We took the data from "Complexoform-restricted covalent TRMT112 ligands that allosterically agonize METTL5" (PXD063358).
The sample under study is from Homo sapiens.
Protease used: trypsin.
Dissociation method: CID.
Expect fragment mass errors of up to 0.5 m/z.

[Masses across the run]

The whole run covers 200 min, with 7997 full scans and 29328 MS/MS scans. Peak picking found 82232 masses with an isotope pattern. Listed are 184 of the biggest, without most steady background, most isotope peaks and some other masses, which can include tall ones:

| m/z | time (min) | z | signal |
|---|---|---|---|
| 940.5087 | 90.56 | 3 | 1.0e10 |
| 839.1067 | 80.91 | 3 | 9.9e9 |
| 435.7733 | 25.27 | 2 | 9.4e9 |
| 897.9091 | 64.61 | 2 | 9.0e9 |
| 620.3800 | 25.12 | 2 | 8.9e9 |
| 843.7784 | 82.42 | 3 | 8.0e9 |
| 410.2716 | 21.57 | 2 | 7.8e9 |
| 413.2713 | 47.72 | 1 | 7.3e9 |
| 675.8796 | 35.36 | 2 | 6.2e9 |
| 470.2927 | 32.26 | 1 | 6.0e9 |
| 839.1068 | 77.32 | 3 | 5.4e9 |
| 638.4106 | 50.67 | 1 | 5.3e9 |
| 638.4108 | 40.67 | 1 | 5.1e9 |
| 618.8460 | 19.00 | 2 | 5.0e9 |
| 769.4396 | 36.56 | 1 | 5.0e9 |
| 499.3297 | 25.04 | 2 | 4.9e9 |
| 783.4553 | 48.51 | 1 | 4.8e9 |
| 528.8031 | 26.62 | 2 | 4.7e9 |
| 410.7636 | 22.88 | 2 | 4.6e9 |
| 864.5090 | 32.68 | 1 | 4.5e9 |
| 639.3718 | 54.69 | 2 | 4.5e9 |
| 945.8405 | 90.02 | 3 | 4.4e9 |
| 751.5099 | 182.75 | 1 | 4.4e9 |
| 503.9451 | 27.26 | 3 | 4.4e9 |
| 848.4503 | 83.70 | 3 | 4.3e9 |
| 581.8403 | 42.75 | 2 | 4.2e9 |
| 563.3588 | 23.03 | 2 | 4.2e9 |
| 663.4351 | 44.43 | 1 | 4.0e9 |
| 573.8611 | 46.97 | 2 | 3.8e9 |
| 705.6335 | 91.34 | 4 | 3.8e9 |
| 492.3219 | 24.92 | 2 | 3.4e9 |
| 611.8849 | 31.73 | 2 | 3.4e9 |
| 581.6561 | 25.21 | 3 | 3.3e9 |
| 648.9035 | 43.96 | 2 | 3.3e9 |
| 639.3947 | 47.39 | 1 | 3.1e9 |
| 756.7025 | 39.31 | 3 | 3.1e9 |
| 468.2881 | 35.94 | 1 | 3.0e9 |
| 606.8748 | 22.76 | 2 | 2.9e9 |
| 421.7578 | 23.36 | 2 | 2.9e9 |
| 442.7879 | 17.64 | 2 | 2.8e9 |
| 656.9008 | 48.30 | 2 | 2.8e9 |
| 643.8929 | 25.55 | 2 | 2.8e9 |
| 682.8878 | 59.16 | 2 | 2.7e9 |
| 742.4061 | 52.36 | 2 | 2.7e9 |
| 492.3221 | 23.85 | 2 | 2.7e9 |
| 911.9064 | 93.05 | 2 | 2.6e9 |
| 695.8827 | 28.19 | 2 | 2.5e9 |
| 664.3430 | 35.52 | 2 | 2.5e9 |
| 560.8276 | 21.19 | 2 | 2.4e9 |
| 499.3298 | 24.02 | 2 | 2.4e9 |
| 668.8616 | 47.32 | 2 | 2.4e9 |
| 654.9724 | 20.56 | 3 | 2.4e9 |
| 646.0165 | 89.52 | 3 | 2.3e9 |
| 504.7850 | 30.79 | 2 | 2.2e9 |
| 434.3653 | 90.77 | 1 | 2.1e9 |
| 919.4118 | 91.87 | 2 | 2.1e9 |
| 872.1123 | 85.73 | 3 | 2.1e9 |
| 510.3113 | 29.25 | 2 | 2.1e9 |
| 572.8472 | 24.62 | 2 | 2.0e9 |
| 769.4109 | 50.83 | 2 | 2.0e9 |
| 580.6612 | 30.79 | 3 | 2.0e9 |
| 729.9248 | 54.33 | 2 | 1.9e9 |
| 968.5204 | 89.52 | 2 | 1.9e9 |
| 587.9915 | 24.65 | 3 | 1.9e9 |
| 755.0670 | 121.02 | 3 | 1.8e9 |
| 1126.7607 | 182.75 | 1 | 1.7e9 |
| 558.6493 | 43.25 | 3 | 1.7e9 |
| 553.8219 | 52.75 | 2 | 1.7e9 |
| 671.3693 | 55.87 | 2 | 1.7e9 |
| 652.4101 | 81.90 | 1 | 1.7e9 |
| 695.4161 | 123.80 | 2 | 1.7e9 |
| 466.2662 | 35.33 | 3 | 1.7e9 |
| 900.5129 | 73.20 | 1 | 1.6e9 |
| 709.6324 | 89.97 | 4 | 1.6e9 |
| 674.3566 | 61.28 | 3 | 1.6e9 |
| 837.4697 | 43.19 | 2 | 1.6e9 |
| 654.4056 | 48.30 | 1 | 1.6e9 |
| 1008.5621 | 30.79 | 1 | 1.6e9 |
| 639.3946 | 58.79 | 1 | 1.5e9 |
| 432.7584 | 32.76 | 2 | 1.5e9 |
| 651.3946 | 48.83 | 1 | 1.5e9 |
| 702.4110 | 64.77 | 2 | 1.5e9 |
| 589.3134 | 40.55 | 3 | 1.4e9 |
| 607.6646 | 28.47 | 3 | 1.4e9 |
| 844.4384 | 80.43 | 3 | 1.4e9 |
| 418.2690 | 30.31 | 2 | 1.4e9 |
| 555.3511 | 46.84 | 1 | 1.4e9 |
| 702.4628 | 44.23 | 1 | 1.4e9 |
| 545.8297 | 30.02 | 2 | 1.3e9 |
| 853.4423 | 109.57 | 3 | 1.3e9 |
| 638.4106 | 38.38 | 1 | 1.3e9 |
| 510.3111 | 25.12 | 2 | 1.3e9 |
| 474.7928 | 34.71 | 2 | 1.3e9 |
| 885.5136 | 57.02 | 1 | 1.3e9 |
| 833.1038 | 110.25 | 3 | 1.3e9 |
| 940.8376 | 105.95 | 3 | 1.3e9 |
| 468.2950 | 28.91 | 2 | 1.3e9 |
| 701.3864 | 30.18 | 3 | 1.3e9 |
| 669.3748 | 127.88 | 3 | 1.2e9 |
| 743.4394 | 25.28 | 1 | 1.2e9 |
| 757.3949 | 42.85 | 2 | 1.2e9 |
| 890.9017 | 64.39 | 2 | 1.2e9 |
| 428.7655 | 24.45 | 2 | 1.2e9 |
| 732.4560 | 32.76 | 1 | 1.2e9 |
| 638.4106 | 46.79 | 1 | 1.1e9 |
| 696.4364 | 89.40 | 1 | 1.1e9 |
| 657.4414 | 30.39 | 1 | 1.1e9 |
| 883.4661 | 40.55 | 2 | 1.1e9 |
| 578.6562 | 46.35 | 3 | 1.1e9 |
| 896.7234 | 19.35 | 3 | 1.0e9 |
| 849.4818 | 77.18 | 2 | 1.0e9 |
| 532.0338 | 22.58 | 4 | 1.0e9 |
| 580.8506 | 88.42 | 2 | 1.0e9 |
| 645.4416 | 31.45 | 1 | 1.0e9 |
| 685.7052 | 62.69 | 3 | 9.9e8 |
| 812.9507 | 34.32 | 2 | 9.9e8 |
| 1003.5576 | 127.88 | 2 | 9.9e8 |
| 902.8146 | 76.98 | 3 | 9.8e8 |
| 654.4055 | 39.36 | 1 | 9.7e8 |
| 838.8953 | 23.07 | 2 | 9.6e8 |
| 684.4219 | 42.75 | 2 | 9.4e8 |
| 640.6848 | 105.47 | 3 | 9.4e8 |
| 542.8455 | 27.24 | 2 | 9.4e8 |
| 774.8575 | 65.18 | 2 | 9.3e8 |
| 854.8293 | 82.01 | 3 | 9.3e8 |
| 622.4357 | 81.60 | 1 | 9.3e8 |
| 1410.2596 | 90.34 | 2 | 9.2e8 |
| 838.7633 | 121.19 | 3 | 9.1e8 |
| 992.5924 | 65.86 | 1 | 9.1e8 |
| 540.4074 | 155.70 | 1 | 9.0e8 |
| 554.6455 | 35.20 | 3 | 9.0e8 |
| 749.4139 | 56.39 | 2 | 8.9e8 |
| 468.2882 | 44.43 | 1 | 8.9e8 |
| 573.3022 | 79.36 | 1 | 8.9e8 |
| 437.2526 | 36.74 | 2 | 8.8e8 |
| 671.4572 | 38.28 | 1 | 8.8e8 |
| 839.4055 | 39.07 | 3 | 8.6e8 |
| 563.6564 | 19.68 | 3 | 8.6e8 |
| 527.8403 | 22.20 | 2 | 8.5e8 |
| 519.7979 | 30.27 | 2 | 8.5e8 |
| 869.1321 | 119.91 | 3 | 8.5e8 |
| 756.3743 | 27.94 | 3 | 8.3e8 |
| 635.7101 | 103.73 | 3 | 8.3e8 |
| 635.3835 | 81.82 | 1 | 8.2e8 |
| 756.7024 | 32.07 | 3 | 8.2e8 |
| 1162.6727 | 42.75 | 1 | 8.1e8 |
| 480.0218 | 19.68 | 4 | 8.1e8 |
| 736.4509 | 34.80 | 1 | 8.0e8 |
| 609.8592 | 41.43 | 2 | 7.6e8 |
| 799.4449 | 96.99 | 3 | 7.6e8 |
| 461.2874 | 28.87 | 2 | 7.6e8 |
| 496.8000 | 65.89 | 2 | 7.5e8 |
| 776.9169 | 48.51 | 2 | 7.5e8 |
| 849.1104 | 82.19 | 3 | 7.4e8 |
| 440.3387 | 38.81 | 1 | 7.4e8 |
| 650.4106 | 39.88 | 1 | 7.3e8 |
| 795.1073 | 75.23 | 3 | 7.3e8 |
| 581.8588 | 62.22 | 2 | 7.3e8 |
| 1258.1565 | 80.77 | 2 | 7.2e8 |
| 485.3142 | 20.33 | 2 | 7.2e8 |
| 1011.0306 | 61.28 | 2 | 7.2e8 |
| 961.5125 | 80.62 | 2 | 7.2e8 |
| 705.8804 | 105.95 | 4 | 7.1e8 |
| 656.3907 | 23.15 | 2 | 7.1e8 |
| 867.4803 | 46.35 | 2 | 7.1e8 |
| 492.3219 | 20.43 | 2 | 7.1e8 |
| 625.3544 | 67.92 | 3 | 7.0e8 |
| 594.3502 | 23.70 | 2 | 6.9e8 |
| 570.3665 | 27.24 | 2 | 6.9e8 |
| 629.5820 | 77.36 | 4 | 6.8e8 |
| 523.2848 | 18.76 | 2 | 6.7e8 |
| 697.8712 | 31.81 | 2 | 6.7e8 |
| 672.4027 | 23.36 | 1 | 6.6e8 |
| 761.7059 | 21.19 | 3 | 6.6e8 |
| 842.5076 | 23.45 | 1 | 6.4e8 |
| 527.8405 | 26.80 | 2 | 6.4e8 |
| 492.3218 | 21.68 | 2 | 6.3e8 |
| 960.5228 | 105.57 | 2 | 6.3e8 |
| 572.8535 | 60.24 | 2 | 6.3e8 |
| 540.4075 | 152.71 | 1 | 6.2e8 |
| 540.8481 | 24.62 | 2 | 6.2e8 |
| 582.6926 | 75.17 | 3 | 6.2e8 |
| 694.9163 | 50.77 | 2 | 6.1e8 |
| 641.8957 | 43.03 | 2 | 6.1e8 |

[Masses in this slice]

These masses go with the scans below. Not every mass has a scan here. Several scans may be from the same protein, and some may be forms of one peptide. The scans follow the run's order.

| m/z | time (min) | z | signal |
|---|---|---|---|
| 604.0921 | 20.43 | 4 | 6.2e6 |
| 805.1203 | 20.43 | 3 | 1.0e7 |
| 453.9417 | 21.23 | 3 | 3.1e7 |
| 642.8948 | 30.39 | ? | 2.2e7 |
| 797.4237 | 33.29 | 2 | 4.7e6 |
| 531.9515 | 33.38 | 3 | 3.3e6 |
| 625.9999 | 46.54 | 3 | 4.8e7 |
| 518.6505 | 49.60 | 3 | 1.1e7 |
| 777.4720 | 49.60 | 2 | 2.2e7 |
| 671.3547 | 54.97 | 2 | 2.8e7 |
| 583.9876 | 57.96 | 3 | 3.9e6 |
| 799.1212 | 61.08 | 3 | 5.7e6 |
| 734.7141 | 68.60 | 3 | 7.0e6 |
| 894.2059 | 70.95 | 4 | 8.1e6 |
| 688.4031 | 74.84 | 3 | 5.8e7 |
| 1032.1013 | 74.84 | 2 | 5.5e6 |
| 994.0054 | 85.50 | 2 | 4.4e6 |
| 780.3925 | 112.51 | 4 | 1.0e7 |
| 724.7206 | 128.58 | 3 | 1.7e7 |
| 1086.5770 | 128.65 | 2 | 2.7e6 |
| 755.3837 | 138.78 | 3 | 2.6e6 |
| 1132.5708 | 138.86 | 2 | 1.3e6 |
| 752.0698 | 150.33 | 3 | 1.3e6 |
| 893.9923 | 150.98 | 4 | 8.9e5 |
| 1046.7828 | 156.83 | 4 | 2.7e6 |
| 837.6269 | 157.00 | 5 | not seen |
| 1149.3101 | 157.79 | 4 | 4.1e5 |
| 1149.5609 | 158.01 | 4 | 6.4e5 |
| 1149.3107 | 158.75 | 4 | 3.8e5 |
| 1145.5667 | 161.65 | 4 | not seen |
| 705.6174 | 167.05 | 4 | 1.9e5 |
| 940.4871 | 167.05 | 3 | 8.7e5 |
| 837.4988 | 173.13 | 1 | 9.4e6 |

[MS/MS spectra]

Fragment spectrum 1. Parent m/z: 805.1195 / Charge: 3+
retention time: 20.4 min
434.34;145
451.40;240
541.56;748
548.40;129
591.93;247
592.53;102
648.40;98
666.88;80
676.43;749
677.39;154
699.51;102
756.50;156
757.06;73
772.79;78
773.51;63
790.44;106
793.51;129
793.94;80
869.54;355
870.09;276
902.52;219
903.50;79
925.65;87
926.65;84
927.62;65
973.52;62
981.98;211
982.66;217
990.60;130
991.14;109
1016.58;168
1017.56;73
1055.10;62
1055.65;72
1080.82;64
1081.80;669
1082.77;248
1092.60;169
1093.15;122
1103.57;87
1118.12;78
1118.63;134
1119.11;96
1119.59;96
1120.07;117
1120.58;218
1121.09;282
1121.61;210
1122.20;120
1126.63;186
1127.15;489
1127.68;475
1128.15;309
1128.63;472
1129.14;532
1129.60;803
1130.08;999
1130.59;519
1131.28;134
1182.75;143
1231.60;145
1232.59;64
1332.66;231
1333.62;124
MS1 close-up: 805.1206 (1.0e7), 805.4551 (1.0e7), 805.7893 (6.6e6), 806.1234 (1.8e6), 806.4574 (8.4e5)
Ions assigned: {"y1": 451.40, "y4": 1081.80, "y4^2+": 541.56, "y5": 1182.75, "y5^2+": 591.93, "y7^2+": 699.51, "y10^2+": 869.54, "y12^2+": 990.60, "b1": 434.34, "b2": 548.40, "b3": 676.43, "b4": 773.51, "b5": 902.52, "b6": 1016.58, "b7": 1103.57, "b8": 1231.60, "b9": 1332.66, "b9^2+": 666.88, "a3": 648.40, "y8^2+ or b4-NH3": 756.50, "b3 13C": 677.39, "b5 13C": 903.50, "b6 13C": 1017.56, "y4 13C": 1082.77, "b8 13C": 1232.59, "b9 13C": 1333.62}
Matches:
- [TMTpro]-ENQPENSQTPTK[TMTpro]K[TMTpro] (0.99)

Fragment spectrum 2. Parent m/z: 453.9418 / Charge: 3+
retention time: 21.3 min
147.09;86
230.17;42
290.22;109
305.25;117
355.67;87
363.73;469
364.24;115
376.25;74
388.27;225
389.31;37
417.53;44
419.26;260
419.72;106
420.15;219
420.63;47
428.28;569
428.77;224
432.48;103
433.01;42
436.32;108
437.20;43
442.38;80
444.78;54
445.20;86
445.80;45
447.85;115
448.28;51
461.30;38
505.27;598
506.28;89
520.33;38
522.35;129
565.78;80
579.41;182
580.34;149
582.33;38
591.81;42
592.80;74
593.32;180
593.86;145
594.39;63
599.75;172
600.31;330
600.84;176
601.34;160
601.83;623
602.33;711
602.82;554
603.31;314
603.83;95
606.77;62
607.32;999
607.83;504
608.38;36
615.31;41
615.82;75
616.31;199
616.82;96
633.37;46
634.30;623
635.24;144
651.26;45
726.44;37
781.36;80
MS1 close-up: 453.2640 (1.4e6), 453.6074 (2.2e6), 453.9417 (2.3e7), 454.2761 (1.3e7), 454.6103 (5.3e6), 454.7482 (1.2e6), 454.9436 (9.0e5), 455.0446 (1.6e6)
Ions assigned: {"y2": 522.35, "y5^2+": 428.28, "b1": 376.25, "b2": 505.27, "b2 13C": 506.28}
Matches:
- [TMTpro]-AEYAVAK[TMTpro] (0.70)
- something unlisted (0.30)

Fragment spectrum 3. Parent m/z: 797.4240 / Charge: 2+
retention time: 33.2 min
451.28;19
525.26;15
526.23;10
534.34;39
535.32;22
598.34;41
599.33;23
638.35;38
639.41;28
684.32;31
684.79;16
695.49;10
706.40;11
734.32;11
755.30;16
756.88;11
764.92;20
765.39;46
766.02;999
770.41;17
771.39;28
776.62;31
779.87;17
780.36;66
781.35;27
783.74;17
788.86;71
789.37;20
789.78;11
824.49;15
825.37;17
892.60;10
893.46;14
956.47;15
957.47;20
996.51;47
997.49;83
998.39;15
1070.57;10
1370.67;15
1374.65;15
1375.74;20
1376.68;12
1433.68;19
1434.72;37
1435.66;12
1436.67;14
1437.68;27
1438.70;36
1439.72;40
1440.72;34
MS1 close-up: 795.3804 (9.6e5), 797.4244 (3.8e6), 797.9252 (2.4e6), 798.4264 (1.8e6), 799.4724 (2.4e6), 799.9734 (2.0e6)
Ions assigned: {"y2": 598.34, "b3": 638.35, "b7": 996.51}
Matches:
- [TMTpro]-GYIGEGDM[Oxidation]K[TMTpro] (0.90)

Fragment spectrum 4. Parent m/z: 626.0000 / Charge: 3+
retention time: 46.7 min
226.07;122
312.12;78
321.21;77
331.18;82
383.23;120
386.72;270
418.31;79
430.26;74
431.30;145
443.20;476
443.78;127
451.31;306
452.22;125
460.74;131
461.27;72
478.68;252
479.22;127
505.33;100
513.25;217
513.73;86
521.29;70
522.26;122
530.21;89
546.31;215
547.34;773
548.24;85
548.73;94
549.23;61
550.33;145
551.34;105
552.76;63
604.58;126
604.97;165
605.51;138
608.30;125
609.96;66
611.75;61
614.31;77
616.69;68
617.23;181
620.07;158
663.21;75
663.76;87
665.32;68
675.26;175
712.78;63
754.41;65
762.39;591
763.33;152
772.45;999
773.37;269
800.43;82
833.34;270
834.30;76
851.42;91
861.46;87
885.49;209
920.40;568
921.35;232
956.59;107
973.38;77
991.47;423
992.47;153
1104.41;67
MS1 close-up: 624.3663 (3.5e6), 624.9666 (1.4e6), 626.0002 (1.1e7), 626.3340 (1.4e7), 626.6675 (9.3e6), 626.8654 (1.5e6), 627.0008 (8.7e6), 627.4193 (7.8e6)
Ions assigned: {"y2": 312.12, "y3": 383.23, "y4": 546.31, "y5": 675.26, "y6": 762.39, "y7": 833.34, "y8": 920.40, "y8^2+": 460.74, "y9": 991.47, "y9^3+": 331.18, "y10": 1104.41, "y10^2+": 552.76, "y11^2+": 617.23, "y12^2+": 665.32, "b1": 418.31, "b2": 547.34, "b4": 772.45, "b5": 885.49, "b6": 956.59, "b7^2+": 522.26, "b13^2+": 851.42, "y9-H2O": 973.38, "b4-H2O": 754.41, "b7-H2O^2+": 513.25, "parent-H2O^3+": 620.07, "b2 13C": 548.24, "y6 13C": 763.33, "b4 13C": 773.37, "y7 13C": 834.30, "y8 13C": 921.35, "y9 13C": 992.47}
Matches:
- [TMTpro]-LEPQIASASEYAHR (0.99)

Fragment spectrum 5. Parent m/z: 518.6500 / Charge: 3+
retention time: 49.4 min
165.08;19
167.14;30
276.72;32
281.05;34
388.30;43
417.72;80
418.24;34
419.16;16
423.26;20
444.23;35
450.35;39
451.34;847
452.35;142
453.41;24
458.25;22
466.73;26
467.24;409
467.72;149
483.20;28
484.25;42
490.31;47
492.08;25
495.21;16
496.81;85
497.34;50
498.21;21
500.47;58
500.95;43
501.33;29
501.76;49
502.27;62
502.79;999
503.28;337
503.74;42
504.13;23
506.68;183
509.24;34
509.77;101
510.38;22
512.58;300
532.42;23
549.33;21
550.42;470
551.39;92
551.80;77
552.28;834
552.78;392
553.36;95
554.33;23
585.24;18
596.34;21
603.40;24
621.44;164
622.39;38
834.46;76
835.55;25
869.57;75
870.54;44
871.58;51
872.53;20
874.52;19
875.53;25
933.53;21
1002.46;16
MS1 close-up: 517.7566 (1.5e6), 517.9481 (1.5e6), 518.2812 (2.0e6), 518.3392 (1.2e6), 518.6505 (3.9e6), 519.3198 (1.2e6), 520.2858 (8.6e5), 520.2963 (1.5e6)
Ions assigned: {"y1": 451.34, "y2": 550.42, "y3": 621.44, "b5": 834.46, "b5^2+": 417.72, "b6": 933.53, "b6^2+": 467.24, "b7^2+": 502.79, "b8^2+": 552.28, "y2-H2O": 532.42, "y3-H2O": 603.40, "parent-H2O^3+": 512.58, "y1 13C": 452.35, "y2 13C": 551.39, "y3 13C": 622.39, "b5 13C": 835.55}
Matches:
- [TMTpro]-VTEEAVAVK[TMTpro] (0.98)

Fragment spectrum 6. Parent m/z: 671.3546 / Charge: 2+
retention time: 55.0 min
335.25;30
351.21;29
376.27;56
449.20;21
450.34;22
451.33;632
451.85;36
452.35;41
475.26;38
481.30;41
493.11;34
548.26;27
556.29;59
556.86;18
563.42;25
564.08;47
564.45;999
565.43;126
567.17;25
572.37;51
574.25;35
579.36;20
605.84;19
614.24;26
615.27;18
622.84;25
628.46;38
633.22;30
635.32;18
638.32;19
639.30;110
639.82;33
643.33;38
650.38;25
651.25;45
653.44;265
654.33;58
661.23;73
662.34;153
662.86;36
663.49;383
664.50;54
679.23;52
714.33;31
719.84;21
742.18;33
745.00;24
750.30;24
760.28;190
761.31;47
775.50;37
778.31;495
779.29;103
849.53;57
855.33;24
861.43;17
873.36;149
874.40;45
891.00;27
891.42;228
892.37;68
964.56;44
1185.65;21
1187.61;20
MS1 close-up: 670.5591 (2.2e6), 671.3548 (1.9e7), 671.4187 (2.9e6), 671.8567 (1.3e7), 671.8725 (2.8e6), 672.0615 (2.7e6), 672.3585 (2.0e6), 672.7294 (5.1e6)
Ions assigned: {"y1": 451.33, "y2": 564.45, "y3": 663.49, "y4": 849.53, "y5": 964.56, "y6^2+": 556.29, "b4": 493.11, "b5": 679.23, "b6": 778.31, "b7": 891.42, "b5-H2O": 661.23, "b6-H2O": 760.28, "b7-H2O": 873.36, "a5": 651.25, "a6": 750.30, "parent-H2O^2+": 662.34, "y2 13C": 565.43, "y3 13C": 664.50, "b6-H2O 13C": 761.31, "b6 13C": 779.29, "b7-H2O 13C": 874.40, "b7 13C": 892.37}
Matches:
- TEM[Oxidation]DWVLK[TMTpro] (0.99)

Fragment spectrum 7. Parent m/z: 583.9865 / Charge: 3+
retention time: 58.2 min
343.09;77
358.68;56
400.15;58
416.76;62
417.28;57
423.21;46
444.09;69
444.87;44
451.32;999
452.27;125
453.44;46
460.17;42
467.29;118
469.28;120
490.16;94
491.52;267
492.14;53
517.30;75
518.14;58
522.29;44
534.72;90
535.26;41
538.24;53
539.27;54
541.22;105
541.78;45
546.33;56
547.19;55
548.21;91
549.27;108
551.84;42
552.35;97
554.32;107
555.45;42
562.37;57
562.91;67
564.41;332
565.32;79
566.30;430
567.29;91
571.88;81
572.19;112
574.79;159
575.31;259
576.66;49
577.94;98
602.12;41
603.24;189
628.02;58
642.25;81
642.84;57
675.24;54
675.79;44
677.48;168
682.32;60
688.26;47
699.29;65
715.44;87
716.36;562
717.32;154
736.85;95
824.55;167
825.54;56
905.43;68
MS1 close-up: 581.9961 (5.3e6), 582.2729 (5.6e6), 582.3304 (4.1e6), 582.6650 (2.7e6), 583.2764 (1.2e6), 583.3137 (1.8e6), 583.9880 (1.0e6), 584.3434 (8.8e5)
Ions assigned: none
Matches: no reliable match

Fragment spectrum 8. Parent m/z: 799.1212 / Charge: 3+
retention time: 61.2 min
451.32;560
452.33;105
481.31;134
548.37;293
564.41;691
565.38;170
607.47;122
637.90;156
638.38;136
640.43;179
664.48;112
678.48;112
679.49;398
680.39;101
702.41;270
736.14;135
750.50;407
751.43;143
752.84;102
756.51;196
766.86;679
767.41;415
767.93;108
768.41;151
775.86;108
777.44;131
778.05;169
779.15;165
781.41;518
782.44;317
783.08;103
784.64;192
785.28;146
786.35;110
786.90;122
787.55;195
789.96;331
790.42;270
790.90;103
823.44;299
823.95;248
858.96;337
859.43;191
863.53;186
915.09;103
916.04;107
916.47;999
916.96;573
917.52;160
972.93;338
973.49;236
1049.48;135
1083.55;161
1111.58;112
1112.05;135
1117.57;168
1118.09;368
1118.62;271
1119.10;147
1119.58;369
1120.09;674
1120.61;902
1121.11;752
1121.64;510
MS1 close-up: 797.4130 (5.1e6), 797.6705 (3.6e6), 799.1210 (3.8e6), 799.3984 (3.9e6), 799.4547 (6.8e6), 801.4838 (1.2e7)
Ions assigned: {"y1": 451.32, "y2": 564.41, "y3": 679.49, "y4": 750.50, "y5": 863.53, "b6^2+": 637.90, "b7^2+": 702.41, "b8^2+": 766.86, "b9^2+": 823.44, "b10^2+": 858.96, "b11^2+": 916.47, "b12^2+": 972.93, "y1 13C": 452.33, "y2 13C": 565.38, "y3 13C": 680.39, "y4 13C": 751.43}
Matches:
- [TMTpro]-TYK[TMTpro]GSEEELADIK[TMTpro] (0.99)

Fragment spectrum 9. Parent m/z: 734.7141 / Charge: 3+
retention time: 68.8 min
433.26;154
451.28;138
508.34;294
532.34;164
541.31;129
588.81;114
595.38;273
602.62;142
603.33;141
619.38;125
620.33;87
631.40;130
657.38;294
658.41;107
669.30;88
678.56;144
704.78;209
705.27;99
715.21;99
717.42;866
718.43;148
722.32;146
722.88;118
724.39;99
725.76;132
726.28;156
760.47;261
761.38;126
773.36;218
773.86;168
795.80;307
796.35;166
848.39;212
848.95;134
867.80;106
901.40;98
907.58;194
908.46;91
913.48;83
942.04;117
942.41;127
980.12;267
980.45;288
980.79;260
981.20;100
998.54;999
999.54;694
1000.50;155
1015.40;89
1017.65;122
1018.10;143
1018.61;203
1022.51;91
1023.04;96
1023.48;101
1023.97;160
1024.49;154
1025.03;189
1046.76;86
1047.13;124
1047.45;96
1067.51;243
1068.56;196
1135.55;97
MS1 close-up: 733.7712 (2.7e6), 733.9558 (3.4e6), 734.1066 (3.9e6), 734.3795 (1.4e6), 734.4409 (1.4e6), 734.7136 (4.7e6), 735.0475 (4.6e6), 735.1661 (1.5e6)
Ions assigned: {"y5": 657.38, "y7^2+": 451.28, "y8": 998.54, "y9": 1135.55, "b2": 532.34, "b3": 631.40, "b4": 760.47, "b5": 907.58, "b6": 1067.51, "b10^2+": 773.36, "y7 or b12^2+": 901.40, "y5 13C": 658.41, "b4 13C": 761.38, "b5 13C": 908.46, "y8 13C": 999.54, "b6 13C": 1068.56}
Matches:
- [TMTpro]-NIVEFC[Carbamidomethyl]HPEDQQLLR (0.99)

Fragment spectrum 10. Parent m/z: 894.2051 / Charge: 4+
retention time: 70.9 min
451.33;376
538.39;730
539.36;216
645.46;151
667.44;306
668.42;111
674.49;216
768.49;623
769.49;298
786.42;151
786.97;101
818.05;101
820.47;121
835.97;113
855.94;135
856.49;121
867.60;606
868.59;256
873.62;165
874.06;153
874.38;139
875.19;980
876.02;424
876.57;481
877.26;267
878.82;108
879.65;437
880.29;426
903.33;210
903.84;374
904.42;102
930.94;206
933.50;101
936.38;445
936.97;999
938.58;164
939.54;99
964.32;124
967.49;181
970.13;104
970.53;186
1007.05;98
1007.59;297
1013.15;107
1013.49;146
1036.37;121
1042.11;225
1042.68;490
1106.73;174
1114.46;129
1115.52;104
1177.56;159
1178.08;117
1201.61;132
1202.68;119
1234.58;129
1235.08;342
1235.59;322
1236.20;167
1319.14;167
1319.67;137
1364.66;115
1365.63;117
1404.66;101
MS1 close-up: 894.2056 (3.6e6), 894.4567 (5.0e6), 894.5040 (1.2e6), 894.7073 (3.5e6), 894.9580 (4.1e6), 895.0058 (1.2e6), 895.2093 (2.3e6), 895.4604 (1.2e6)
Ions assigned: {"y1": 451.33, "y2": 538.39, "y3": 667.44, "y4": 768.49, "y5": 867.60, "y6": 938.58, "y8": 1106.73, "b5": 820.47, "b6": 967.49, "b7": 1114.46, "b8": 1201.61, "b9": 1364.66, "b16^2+": 1235.08, "b18^2+": 1319.14, "y2 13C": 539.36, "y3 13C": 668.42, "y4 13C": 769.49, "y5 13C": 868.59, "b7 13C": 1115.52, "b8 13C": 1202.68, "b9 13C": 1365.63}
Matches:
- [TMTpro]-GEVTEM[Oxidation]FSYEESNPK[TMTpro]DPAAVTESK[TMTpro] (0.99)

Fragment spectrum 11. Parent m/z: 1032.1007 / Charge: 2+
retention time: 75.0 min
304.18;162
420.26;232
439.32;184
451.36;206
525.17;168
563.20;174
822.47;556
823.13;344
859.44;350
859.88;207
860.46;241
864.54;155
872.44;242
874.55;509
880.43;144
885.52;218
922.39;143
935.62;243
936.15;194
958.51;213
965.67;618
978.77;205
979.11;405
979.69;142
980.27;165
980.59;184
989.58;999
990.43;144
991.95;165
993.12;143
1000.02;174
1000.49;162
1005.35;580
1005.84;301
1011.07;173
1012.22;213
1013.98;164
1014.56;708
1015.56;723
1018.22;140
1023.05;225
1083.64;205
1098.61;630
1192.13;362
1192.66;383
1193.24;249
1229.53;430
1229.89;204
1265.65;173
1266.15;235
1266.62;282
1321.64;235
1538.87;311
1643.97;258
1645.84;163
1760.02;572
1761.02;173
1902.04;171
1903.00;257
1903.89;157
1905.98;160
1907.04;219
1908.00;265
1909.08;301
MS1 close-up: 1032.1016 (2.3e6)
Ions assigned: {"y2": 304.18, "y7": 872.44, "y9": 1098.61, "y11": 1643.97, "y11^2+": 822.47, "b1": 420.26, "b3": 965.67, "b10": 1760.02, "parent-H2O^2+": 1023.05, "b10 13C": 1761.02}
Matches:
- [TMTpro]-DIK[TMTpro]PENLLLDER (0.90)

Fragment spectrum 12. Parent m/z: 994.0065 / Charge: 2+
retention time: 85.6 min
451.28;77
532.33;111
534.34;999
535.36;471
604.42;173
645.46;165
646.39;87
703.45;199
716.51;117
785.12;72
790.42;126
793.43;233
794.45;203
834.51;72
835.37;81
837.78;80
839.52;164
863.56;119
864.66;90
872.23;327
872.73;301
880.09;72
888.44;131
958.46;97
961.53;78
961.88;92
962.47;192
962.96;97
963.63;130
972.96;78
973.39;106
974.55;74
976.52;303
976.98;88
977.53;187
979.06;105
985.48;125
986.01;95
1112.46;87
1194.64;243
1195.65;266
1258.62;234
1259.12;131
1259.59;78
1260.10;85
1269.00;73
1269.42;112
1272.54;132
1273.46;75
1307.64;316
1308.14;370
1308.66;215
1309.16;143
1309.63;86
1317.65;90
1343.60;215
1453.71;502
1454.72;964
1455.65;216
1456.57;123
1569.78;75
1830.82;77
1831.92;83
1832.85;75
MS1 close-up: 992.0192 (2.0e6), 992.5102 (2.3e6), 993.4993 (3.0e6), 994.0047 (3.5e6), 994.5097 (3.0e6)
Ions assigned: {"y4": 534.34, "y7": 793.43, "y13": 1455.65, "y14^2+": 785.12, "b2": 532.33, "b3": 645.46, "b4": 716.51, "b5": 863.56, "b8": 1194.64, "b11": 1453.71, "y4 13C": 535.36, "b3 13C": 646.39, "y13 13C": 1456.57}
Matches:
- [TMTpro]-NLIAFSEDGSDPYVR (0.80)
- something unlisted (0.20)

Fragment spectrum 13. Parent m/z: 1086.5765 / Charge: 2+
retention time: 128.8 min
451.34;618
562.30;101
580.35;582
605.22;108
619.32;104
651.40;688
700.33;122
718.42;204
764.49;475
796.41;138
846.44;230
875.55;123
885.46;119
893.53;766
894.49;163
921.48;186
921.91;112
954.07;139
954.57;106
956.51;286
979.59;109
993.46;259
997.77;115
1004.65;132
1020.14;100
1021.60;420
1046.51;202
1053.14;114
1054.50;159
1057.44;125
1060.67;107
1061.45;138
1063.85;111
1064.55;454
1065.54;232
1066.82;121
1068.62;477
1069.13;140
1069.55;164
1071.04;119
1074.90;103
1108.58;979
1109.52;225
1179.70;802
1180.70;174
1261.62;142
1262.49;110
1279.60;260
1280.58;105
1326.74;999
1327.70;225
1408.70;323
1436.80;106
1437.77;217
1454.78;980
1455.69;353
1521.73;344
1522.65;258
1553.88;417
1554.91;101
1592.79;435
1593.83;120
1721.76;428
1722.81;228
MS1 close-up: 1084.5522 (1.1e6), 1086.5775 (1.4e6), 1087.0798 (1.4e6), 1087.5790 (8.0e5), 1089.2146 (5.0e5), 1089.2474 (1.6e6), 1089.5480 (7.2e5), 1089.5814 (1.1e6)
Ions assigned: {"y1": 451.34, "y2": 580.35, "y3": 651.40, "y4": 764.49, "y5": 893.53, "y6": 1021.60, "y7": 1108.58, "y8": 1179.70, "y9": 1326.74, "y10": 1454.78, "y11": 1553.88, "y15^2+": 979.59, "b6": 619.32, "b7": 718.42, "b8": 846.44, "b9": 993.46, "b10": 1064.55, "b12": 1279.60, "b13": 1408.70, "b14": 1521.73, "b15": 1592.79, "b16": 1721.76, "y2-H2O": 562.30, "y5-H2O": 875.55, "y6-NH3": 1004.65, "y10-H2O": 1436.80, "y10-NH3": 1437.77, "b7-H2O": 700.33, "b10-H2O": 1046.51, "b12-H2O": 1261.62, "y5 13C": 894.49, "b10 13C": 1065.54, "y7 13C": 1109.52, "y8 13C": 1180.70, "b12-H2O 13C": 1262.49, "b12 13C": 1280.58, "y9 13C": 1327.70, "y10 13C": 1455.69, "b14 13C": 1522.65, "y11 13C": 1554.91, "b15 13C": 1593.83, "b16 13C": 1722.81}
Matches:
- ITGEAFVQFASQELAEK[TMTpro] (0.99)

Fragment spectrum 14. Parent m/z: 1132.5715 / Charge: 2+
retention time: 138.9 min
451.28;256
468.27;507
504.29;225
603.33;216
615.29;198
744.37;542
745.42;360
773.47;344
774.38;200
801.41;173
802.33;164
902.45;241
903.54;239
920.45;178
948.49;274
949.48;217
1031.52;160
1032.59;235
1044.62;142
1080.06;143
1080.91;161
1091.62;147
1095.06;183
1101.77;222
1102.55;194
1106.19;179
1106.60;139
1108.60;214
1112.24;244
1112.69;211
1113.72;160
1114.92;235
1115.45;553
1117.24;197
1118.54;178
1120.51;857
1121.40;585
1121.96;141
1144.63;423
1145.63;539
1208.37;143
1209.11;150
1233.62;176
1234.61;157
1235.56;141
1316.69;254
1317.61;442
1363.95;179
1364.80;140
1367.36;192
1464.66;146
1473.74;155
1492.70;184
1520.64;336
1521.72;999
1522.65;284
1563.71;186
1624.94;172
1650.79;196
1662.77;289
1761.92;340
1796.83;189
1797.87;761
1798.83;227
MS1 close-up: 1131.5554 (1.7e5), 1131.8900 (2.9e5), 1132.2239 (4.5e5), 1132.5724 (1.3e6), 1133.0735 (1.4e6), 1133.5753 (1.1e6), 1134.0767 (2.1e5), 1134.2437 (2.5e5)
Ions assigned: {"y4": 504.29, "y5": 603.33, "y7": 773.47, "y8": 902.45, "y9": 1031.52, "y10": 1144.63, "y12": 1316.69, "y14": 1520.64, "y16": 1796.83, "b1": 468.27, "b2": 615.29, "b3": 744.37, "b4": 801.41, "b5": 948.49, "b7": 1120.51, "b8": 1233.62, "b10-H2O": 1473.74, "a5": 920.45, "y7 13C": 774.38, "b7 13C": 1121.40, "b8 13C": 1234.61}
Matches:
- [TMTpro]-YFEGFGDIEEAVVITDR (0.99)

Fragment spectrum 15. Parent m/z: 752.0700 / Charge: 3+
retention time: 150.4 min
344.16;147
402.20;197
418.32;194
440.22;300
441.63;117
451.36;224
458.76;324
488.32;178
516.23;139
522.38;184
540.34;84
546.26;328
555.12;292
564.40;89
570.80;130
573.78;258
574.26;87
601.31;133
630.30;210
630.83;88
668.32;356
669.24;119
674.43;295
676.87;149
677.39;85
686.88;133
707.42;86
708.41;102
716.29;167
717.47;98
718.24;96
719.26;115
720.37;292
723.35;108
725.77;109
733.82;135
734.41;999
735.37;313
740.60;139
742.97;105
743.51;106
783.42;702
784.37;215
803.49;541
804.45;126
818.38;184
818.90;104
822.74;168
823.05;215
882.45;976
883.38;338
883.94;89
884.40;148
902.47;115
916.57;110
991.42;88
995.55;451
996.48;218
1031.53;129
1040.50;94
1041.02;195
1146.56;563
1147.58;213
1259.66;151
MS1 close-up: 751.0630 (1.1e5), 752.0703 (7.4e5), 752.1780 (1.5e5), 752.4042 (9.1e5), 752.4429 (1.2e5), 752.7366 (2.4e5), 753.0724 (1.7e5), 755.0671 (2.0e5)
Ions assigned: {"y3": 440.22, "y5": 668.32, "y6": 783.42, "y7": 882.45, "y8": 995.55, "b1": 418.32, "b3": 674.43, "b4": 803.49, "b5": 916.57, "b5^2+": 458.76, "b6": 1031.53, "b7": 1146.56, "b8": 1259.66, "b8^2+": 630.30, "b9^2+": 686.88, "b15^2+": 1041.02, "y9^2+ or y4": 555.12, "y5 13C": 669.24, "y6 13C": 784.37, "b4 13C": 804.45, "y7 13C": 883.38, "y8 13C": 996.48, "b7 13C": 1147.58}
Matches:
- [TMTpro]-LQQELDDLLVDLDHQR (0.99)

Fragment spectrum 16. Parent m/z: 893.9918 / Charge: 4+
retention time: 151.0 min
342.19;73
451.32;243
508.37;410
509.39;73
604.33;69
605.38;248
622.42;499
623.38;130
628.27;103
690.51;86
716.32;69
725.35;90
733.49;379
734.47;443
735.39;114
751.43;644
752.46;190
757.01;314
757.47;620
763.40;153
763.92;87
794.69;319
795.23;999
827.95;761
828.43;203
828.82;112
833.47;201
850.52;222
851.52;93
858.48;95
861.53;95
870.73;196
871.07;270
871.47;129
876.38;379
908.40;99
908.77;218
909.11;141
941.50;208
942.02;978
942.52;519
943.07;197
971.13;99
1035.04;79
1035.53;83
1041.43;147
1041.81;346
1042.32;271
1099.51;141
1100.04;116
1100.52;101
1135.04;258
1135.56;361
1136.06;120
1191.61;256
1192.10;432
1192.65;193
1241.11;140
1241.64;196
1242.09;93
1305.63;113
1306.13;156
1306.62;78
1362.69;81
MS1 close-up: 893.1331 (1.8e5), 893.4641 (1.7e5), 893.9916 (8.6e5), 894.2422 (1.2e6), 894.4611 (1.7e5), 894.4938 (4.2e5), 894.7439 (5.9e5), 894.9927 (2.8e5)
Ions assigned: {"y1": 451.32, "y2": 508.37, "y3": 622.42, "y4": 751.43, "y5": 850.52, "y23^3+": 1042.32, "b4": 725.35, "b9^2+": 763.40, "b10^2+": 827.95, "b12^2+": 942.02, "b14^2+": 1035.53, "b15^2+": 1099.51, "b16^2+": 1135.56, "b17^2+": 1192.10, "b18^2+": 1241.64, "b19^2+": 1306.13, "b20^2+": 1362.69, "y3-H2O": 604.33, "y3-NH3": 605.38, "y5-NH3": 833.47, "y2 13C": 509.39, "y3 13C": 623.38, "y4 13C": 752.46, "y5 13C": 851.52}
Matches:
- [TMTpro]-SGFEPASLK[TMTpro]EEVGEEAIVELVENGK[TMTpro] (0.99)

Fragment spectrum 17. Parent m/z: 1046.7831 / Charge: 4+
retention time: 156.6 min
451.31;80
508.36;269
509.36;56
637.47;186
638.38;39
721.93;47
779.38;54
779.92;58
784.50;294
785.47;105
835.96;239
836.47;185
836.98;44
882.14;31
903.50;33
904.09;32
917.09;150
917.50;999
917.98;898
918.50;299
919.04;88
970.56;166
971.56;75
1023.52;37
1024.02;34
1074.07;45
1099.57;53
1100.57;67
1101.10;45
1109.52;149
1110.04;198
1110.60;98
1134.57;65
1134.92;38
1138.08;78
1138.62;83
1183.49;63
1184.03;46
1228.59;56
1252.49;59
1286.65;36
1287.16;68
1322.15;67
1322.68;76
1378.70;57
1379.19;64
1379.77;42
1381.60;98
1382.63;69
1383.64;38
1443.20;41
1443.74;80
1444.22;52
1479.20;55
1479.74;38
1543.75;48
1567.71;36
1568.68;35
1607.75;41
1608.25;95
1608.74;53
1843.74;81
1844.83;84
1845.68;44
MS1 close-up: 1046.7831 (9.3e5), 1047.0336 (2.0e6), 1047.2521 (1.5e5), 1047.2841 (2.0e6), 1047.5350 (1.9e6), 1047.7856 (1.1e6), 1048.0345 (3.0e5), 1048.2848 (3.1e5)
Ions assigned: {"y1": 451.31, "y2": 508.36, "y3": 637.47, "y4": 784.50, "y5": 970.56, "y6": 1099.57, "y7": 1228.59, "b7^2+": 721.93, "b8^2+": 779.38, "b9^2+": 835.96, "b10^2+": 917.50, "b12^2+": 1023.52, "b13^2+": 1074.07, "b14^2+": 1110.04, "b15^2+": 1138.08, "b18^2+": 1286.65, "b19^2+": 1322.15, "b20^2+": 1378.70, "b21^2+": 1443.20, "b24^2+": 1608.25, "b14-H2O^2+": 1100.57, "y2 13C": 509.36, "y3 13C": 638.38, "y4 13C": 785.47, "y5 13C": 971.56}
Matches:
- [TMTpro]-K[TMTpro]SDLFQDDLYPDTAGPEAALEAEEWFEGK[TMTpro] (0.99)

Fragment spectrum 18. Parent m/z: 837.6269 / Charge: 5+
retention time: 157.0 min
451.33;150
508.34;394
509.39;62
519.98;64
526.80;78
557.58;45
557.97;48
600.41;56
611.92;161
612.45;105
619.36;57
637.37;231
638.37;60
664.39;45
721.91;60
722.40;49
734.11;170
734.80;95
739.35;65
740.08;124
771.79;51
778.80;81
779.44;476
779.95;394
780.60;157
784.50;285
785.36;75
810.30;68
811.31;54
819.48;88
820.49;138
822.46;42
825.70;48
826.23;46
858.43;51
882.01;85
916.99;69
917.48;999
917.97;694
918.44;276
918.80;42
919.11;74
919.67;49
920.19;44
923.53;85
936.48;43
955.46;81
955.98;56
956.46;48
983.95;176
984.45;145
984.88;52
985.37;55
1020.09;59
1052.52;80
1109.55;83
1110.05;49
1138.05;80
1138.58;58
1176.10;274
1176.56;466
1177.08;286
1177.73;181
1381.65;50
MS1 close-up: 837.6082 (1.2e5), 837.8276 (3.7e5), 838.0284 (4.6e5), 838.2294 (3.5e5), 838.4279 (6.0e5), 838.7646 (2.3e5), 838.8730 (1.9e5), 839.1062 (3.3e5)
Same neutral mass as scan 17, in a different charge state and at about the same time. Shared peaks include that scan's b8^2+, b10^2+, b14^2+, b15^2+, y1, y2, y3 and y4.
Ions assigned: {"y1": 451.33, "y2": 508.34, "y3": 637.37, "y4": 784.50, "y14^2+": 955.46, "y15^2+": 983.95, "y19^2+": 1176.56, "b4": 1052.52, "b4^2+": 526.80, "b5^2+": 600.41, "b6^2+": 664.39, "b7^2+": 721.91, "b8^2+": 779.44, "b10^2+": 917.48, "b14^2+": 1109.55, "b15^2+": 1138.05, "y3-H2O": 619.36, "y2 13C": 509.39, "y3 13C": 638.37, "y4 13C": 785.36}
Matches:
- [TMTpro]-K[TMTpro]SDLFQDDLYPDTAGPEAALEAEEWFEGK[TMTpro] (0.90)

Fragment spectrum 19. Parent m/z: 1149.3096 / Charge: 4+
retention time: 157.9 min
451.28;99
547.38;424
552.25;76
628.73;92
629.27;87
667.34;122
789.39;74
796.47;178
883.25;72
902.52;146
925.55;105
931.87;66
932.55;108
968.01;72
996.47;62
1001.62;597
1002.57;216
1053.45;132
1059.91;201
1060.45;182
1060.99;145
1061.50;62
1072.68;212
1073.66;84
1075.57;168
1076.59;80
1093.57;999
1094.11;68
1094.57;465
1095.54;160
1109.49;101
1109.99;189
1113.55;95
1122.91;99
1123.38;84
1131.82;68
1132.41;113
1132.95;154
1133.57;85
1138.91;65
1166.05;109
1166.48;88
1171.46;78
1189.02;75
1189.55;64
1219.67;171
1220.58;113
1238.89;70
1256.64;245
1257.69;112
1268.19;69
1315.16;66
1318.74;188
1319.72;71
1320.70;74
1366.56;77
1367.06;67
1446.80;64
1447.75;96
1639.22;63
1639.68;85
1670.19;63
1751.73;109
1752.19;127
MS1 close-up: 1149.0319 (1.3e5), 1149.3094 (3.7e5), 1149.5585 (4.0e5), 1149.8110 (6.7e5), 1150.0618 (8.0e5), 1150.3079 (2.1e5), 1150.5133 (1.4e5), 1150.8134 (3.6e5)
Ions assigned: {"y1": 451.28, "y2": 552.25, "y3": 667.34, "y4": 796.47, "y5": 925.55, "y6": 996.47, "y7": 1093.57, "y7^2+": 547.38, "y8": 1256.64, "y8^2+": 628.73, "y16^2+": 1053.45, "y18^2+": 1132.95, "y19^2+": 1189.02, "y20^2+": 1238.89, "y23^2+": 1366.56, "y28^2+": 1639.22, "b4": 789.39, "b5": 902.52, "b6": 1001.62, "b7": 1072.68, "b8": 1219.67, "b9": 1318.74, "b10": 1446.80, "b18^2+": 1109.99, "b19^2+": 1166.05, "b30^2+": 1751.73, "y7-H2O": 1075.57, "b23-H2O^2+": 1315.16, "b6 13C": 1002.57, "b7 13C": 1073.66, "b8 13C": 1220.58, "y8 13C": 1257.69, "b9 13C": 1319.72}
Matches:
- [TMTpro]-QLQDLVAM[Oxidation]VQDDDAAQGVISASASNLDDFYPAEEDTK[TMTpro] (0.99)

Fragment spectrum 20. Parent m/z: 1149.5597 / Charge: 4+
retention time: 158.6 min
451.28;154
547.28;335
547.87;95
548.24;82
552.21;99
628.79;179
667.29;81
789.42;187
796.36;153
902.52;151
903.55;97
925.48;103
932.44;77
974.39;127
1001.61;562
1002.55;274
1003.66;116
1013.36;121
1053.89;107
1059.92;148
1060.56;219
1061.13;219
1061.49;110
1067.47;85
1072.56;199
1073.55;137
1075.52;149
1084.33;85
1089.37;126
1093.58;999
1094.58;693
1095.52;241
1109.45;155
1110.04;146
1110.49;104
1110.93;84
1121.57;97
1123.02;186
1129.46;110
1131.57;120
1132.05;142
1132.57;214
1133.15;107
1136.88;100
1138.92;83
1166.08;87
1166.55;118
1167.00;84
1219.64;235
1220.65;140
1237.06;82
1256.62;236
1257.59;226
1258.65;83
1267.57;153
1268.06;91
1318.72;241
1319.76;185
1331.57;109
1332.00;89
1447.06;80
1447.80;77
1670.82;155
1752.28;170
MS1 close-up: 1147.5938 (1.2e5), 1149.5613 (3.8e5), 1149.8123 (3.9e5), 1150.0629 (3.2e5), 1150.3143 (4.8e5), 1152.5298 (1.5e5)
Ions assigned: {"y1": 451.28, "y2": 552.21, "y3": 667.29, "y4": 796.36, "y5": 925.48, "y7": 1093.58, "y7^2+": 547.28, "y8": 1256.62, "y8^2+": 628.79, "y18^2+": 1132.57, "y21^2+": 1267.57, "y22^2+": 1331.57, "b4": 789.42, "b5": 902.52, "b6": 1001.61, "b7": 1072.56, "b8": 1219.64, "b9": 1318.72, "b14^2+": 932.44, "b18^2+": 1109.45, "b19^2+": 1166.55, "y7-H2O": 1075.52, "b5 13C": 903.55, "b6 13C": 1002.55, "b7 13C": 1073.55, "y7 13C": 1094.58, "b8 13C": 1220.65, "y8 13C": 1257.59, "b9 13C": 1319.76}
Matches:
- [TMTpro]-QLQDLVAM[Oxidation]VQDDDAAQGVISASASNLDDFYPAEEDTK[TMTpro] selected as M+1 (0.65)
- [TMTpro]-QLQDLVAM[Oxidation]VQ[Deamidated]DDDAAQGVISASASNLDDFYPAEEDTK[TMTpro] (0.10)
- [TMTpro]-QLQDLVAM[Oxidation]VQDDDAAQGVISASASN[Deamidated]LDDFYPAEEDTK[TMTpro] (0.05)
- something unlisted (0.20)

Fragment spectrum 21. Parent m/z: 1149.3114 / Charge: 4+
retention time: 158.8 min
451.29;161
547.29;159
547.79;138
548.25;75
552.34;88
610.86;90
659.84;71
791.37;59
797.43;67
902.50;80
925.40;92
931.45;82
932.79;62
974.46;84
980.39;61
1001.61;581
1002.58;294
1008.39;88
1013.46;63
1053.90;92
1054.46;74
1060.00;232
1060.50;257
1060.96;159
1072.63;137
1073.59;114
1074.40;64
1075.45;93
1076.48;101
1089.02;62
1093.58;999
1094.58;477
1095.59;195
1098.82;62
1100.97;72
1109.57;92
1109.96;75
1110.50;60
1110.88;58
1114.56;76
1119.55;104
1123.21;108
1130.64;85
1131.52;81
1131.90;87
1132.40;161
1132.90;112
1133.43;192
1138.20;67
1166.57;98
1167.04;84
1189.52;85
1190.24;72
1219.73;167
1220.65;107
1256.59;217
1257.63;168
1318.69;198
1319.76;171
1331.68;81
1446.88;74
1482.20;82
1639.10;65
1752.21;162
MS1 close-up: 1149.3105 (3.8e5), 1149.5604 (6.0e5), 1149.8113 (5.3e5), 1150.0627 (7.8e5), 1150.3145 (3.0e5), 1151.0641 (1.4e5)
The same precursor as scan 19. Shared peaks include scan 19's y1, y2, y5, y7, y7^2+, y8, y19^2+ and y28^2+.
Ions assigned: {"y1": 451.29, "y2": 552.34, "y5": 925.40, "y7": 1093.58, "y7^2+": 547.29, "y8": 1256.59, "y14^2+": 974.46, "y17^2+": 1089.02, "y18^2+": 1132.40, "y19^2+": 1189.52, "y28^2+": 1639.10, "b5": 902.50, "b6": 1001.61, "b7": 1072.63, "b8": 1219.73, "b9": 1318.69, "b9^2+": 659.84, "b10": 1446.88, "b17^2+": 1060.00, "b18^2+": 1109.57, "b19^2+": 1166.57, "y7-NH3": 1076.48, "b6 13C": 1002.58, "b7 13C": 1073.59, "y7 13C": 1094.58, "b8 13C": 1220.65, "y8 13C": 1257.63, "b9 13C": 1319.76}
Matches:
- [TMTpro]-QLQDLVAM[Oxidation]VQDDDAAQGVISASASNLDDFYPAEEDTK[TMTpro] (0.90)

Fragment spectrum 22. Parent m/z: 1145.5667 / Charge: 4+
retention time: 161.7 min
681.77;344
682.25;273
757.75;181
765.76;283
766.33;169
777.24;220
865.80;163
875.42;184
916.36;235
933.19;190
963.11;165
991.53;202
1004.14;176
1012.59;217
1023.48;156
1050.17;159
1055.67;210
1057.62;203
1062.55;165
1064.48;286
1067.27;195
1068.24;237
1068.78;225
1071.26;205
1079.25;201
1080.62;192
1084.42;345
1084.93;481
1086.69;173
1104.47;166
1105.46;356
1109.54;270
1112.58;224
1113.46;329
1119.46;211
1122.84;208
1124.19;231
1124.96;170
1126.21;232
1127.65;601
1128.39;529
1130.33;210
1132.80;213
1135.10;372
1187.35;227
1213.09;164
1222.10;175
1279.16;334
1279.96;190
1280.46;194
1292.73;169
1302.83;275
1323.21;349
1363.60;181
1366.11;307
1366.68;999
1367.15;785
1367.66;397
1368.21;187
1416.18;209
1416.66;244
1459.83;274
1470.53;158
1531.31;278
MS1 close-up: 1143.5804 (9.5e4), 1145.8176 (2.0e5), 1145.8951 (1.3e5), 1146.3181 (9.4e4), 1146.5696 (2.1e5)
Ions assigned: {"y20^2+": 1084.42, "y22^2+": 1222.10, "y23^2+": 1279.16, "y25^2+": 1366.11, "y26^2+": 1416.18, "b6": 991.53, "b7": 1062.55}
Matches:
- [TMTpro]-ISEQNDADNASVLSVSSNFEPFATDDLGNTVIHLDQALAR selected as M+1 (0.15)
- [TMTpro]-ISEQNDADN[Deamidated]ASVLSVSSNFEPFATDDLGNTVIHLDQALAR (0.15)
- [TMTpro]-ISEQNDADNASVLSVSSN[Deamidated]FEPFATDDLGNTVIHLDQALAR (0.05)
- something unlisted (0.65)

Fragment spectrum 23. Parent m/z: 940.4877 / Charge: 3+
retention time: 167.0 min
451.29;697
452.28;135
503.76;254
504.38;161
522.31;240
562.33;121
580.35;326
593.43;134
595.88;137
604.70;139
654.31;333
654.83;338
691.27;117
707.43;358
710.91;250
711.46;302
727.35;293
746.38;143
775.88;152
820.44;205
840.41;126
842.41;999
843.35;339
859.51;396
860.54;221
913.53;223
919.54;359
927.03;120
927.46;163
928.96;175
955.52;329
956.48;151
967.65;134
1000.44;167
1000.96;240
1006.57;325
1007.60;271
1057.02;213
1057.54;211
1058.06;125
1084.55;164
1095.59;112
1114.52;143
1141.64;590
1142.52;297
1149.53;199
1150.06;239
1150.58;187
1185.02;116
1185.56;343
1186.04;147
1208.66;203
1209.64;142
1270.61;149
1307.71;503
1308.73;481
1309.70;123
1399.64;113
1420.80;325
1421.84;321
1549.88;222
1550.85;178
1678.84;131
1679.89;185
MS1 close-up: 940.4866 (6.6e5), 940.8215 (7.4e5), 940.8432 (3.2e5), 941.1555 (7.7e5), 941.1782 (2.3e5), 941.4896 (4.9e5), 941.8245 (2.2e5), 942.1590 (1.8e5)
Ions assigned: {"y1": 451.29, "y2": 580.35, "y3": 727.35, "y4": 842.41, "y5": 955.52, "y6": 1084.55, "y7": 1141.64, "y8": 1270.61, "y9": 1399.64, "b4": 746.38, "b5": 859.51, "b6": 1006.57, "b8": 1208.66, "b9": 1307.71, "b9^2+": 654.83, "b10": 1420.80, "b10^2+": 710.91, "b11": 1549.88, "b11^2+": 775.88, "b12": 1678.84, "b12^2+": 840.41, "b18^2+": 1185.56, "y2-H2O": 562.33, "y1 13C": 452.28, "y4 13C": 843.35, "b5 13C": 860.54, "y5 13C": 956.48, "y7 13C": 1142.52, "b8 13C": 1209.64, "b9 13C": 1308.73, "b10 13C": 1421.84, "b11 13C": 1550.85}
Matches:
- [TMTpro]-VINDLFSDVLEEGELDM[Oxidation]EK[TMTpro] (0.99)

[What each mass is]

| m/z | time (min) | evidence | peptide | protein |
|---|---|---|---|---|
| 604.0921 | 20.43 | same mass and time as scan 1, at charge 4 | [TMTpro]-ENQPENSQTPTK[TMTpro]K[TMTpro] | CDC20 |
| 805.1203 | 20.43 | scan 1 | [TMTpro]-ENQPENSQTPTK[TMTpro]K[TMTpro] | CDC20 |
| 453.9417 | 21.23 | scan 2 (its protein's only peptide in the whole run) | [TMTpro]-AEYAVAK[TMTpro] (uncertain) | SMG1, if the peptide is right (rests on one peptide) |
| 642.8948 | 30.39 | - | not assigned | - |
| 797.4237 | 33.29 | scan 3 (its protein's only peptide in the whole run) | [TMTpro]-GYIGEGDM[Oxidation]K[TMTpro] | ACOT8 (rests on one peptide) |
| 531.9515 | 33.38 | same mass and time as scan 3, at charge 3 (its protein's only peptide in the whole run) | [TMTpro]-GYIGEGDM[Oxidation]K[TMTpro] | ACOT8 (rests on one peptide) |
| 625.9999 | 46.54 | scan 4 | [TMTpro]-LEPQIASASEYAHR | PLIN3 |
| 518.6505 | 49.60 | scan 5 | [TMTpro]-VTEEAVAVK[TMTpro] | CHEK1 |
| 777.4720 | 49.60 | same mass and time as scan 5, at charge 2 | [TMTpro]-VTEEAVAVK[TMTpro] | CHEK1 |
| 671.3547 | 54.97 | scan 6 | TEM[Oxidation]DWVLK[TMTpro] | HNRNPF |
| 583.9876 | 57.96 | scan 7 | not assigned | - |
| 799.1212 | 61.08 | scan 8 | [TMTpro]-TYK[TMTpro]GSEEELADIK[TMTpro] | DNAJC9 |
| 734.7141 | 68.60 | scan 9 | [TMTpro]-NIVEFC[Carbamidomethyl]HPEDQQLLR | ARNT |
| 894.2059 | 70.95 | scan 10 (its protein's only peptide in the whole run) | [TMTpro]-GEVTEM[Oxidation]FSYEESNPK[TMTpro]DPAAVTESK[TMTpro] | HM13 (rests on one peptide) |
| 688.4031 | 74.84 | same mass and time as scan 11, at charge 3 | [TMTpro]-DIK[TMTpro]PENLLLDER | CHEK1 |
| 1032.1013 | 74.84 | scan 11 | [TMTpro]-DIK[TMTpro]PENLLLDER | CHEK1 |
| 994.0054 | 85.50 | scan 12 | [TMTpro]-NLIAFSEDGSDPYVR (uncertain) | ESYT2, if the peptide is right |
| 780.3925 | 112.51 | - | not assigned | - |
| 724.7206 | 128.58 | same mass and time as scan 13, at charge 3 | ITGEAFVQFASQELAEK[TMTpro] | HNRNPF |
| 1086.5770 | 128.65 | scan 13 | ITGEAFVQFASQELAEK[TMTpro] | HNRNPF |
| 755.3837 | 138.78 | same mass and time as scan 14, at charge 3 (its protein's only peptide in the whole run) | [TMTpro]-YFEGFGDIEEAVVITDR | RBM38 (rests on one peptide) |
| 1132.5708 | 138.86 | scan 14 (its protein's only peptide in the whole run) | [TMTpro]-YFEGFGDIEEAVVITDR | RBM38 (rests on one peptide) |
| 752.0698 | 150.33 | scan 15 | [TMTpro]-LQQELDDLLVDLDHQR | MYH9 |
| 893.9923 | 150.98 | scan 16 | [TMTpro]-SGFEPASLK[TMTpro]EEVGEEAIVELVENGK[TMTpro] | MYH9 |
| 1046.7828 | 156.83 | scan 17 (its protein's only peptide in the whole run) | [TMTpro]-K[TMTpro]SDLFQDDLYPDTAGPEAALEAEEWFEGK[TMTpro] | CORO1C (rests on one peptide) |
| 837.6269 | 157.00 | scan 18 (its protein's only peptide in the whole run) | [TMTpro]-K[TMTpro]SDLFQDDLYPDTAGPEAALEAEEWFEGK[TMTpro] | CORO1C (rests on one peptide) |
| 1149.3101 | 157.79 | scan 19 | [TMTpro]-QLQDLVAM[Oxidation]VQDDDAAQGVISASASNLDDFYPAEEDTK[TMTpro] | PCM1 |
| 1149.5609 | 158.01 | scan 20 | [TMTpro]-QLQDLVAM[Oxidation]VQDDDAAQGVISASASNLDDFYPAEEDTK[TMTpro] selected as M+1 (uncertain) | PCM1, if the peptide is right |
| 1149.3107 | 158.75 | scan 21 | [TMTpro]-QLQDLVAM[Oxidation]VQDDDAAQGVISASASNLDDFYPAEEDTK[TMTpro] | PCM1 |
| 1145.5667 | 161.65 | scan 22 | [TMTpro]-ISEQNDADNASVLSVSSNFEPFATDDLGNTVIHLDQALAR selected as M+1 (only a guess) | PCM1, if the peptide is right |
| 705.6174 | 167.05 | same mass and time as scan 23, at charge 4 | [TMTpro]-VINDLFSDVLEEGELDM[Oxidation]EK[TMTpro] | ANLN |
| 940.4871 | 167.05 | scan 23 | [TMTpro]-VINDLFSDVLEEGELDM[Oxidation]EK[TMTpro] | ANLN |
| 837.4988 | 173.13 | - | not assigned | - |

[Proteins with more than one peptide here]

- Scans 5 and 11: 2 peptides of Serine/threonine-protein kinase Chk1 (CHEK1, O14757). These scans cover residues 30-38 and 130-141 of its 476 residues.
- Scans 6 and 13: 2 peptides of Heterogeneous nuclear ribonucleoprotein F (HNRNPF, P52597). These scans cover residues 91-98 and 151-167 of its 415 residues.
- Scans 15 and 16: 2 peptides of Myosin-9 (MYH9, P35579). These scans cover residues 39-63 and 1418-1433 of its 1960 residues.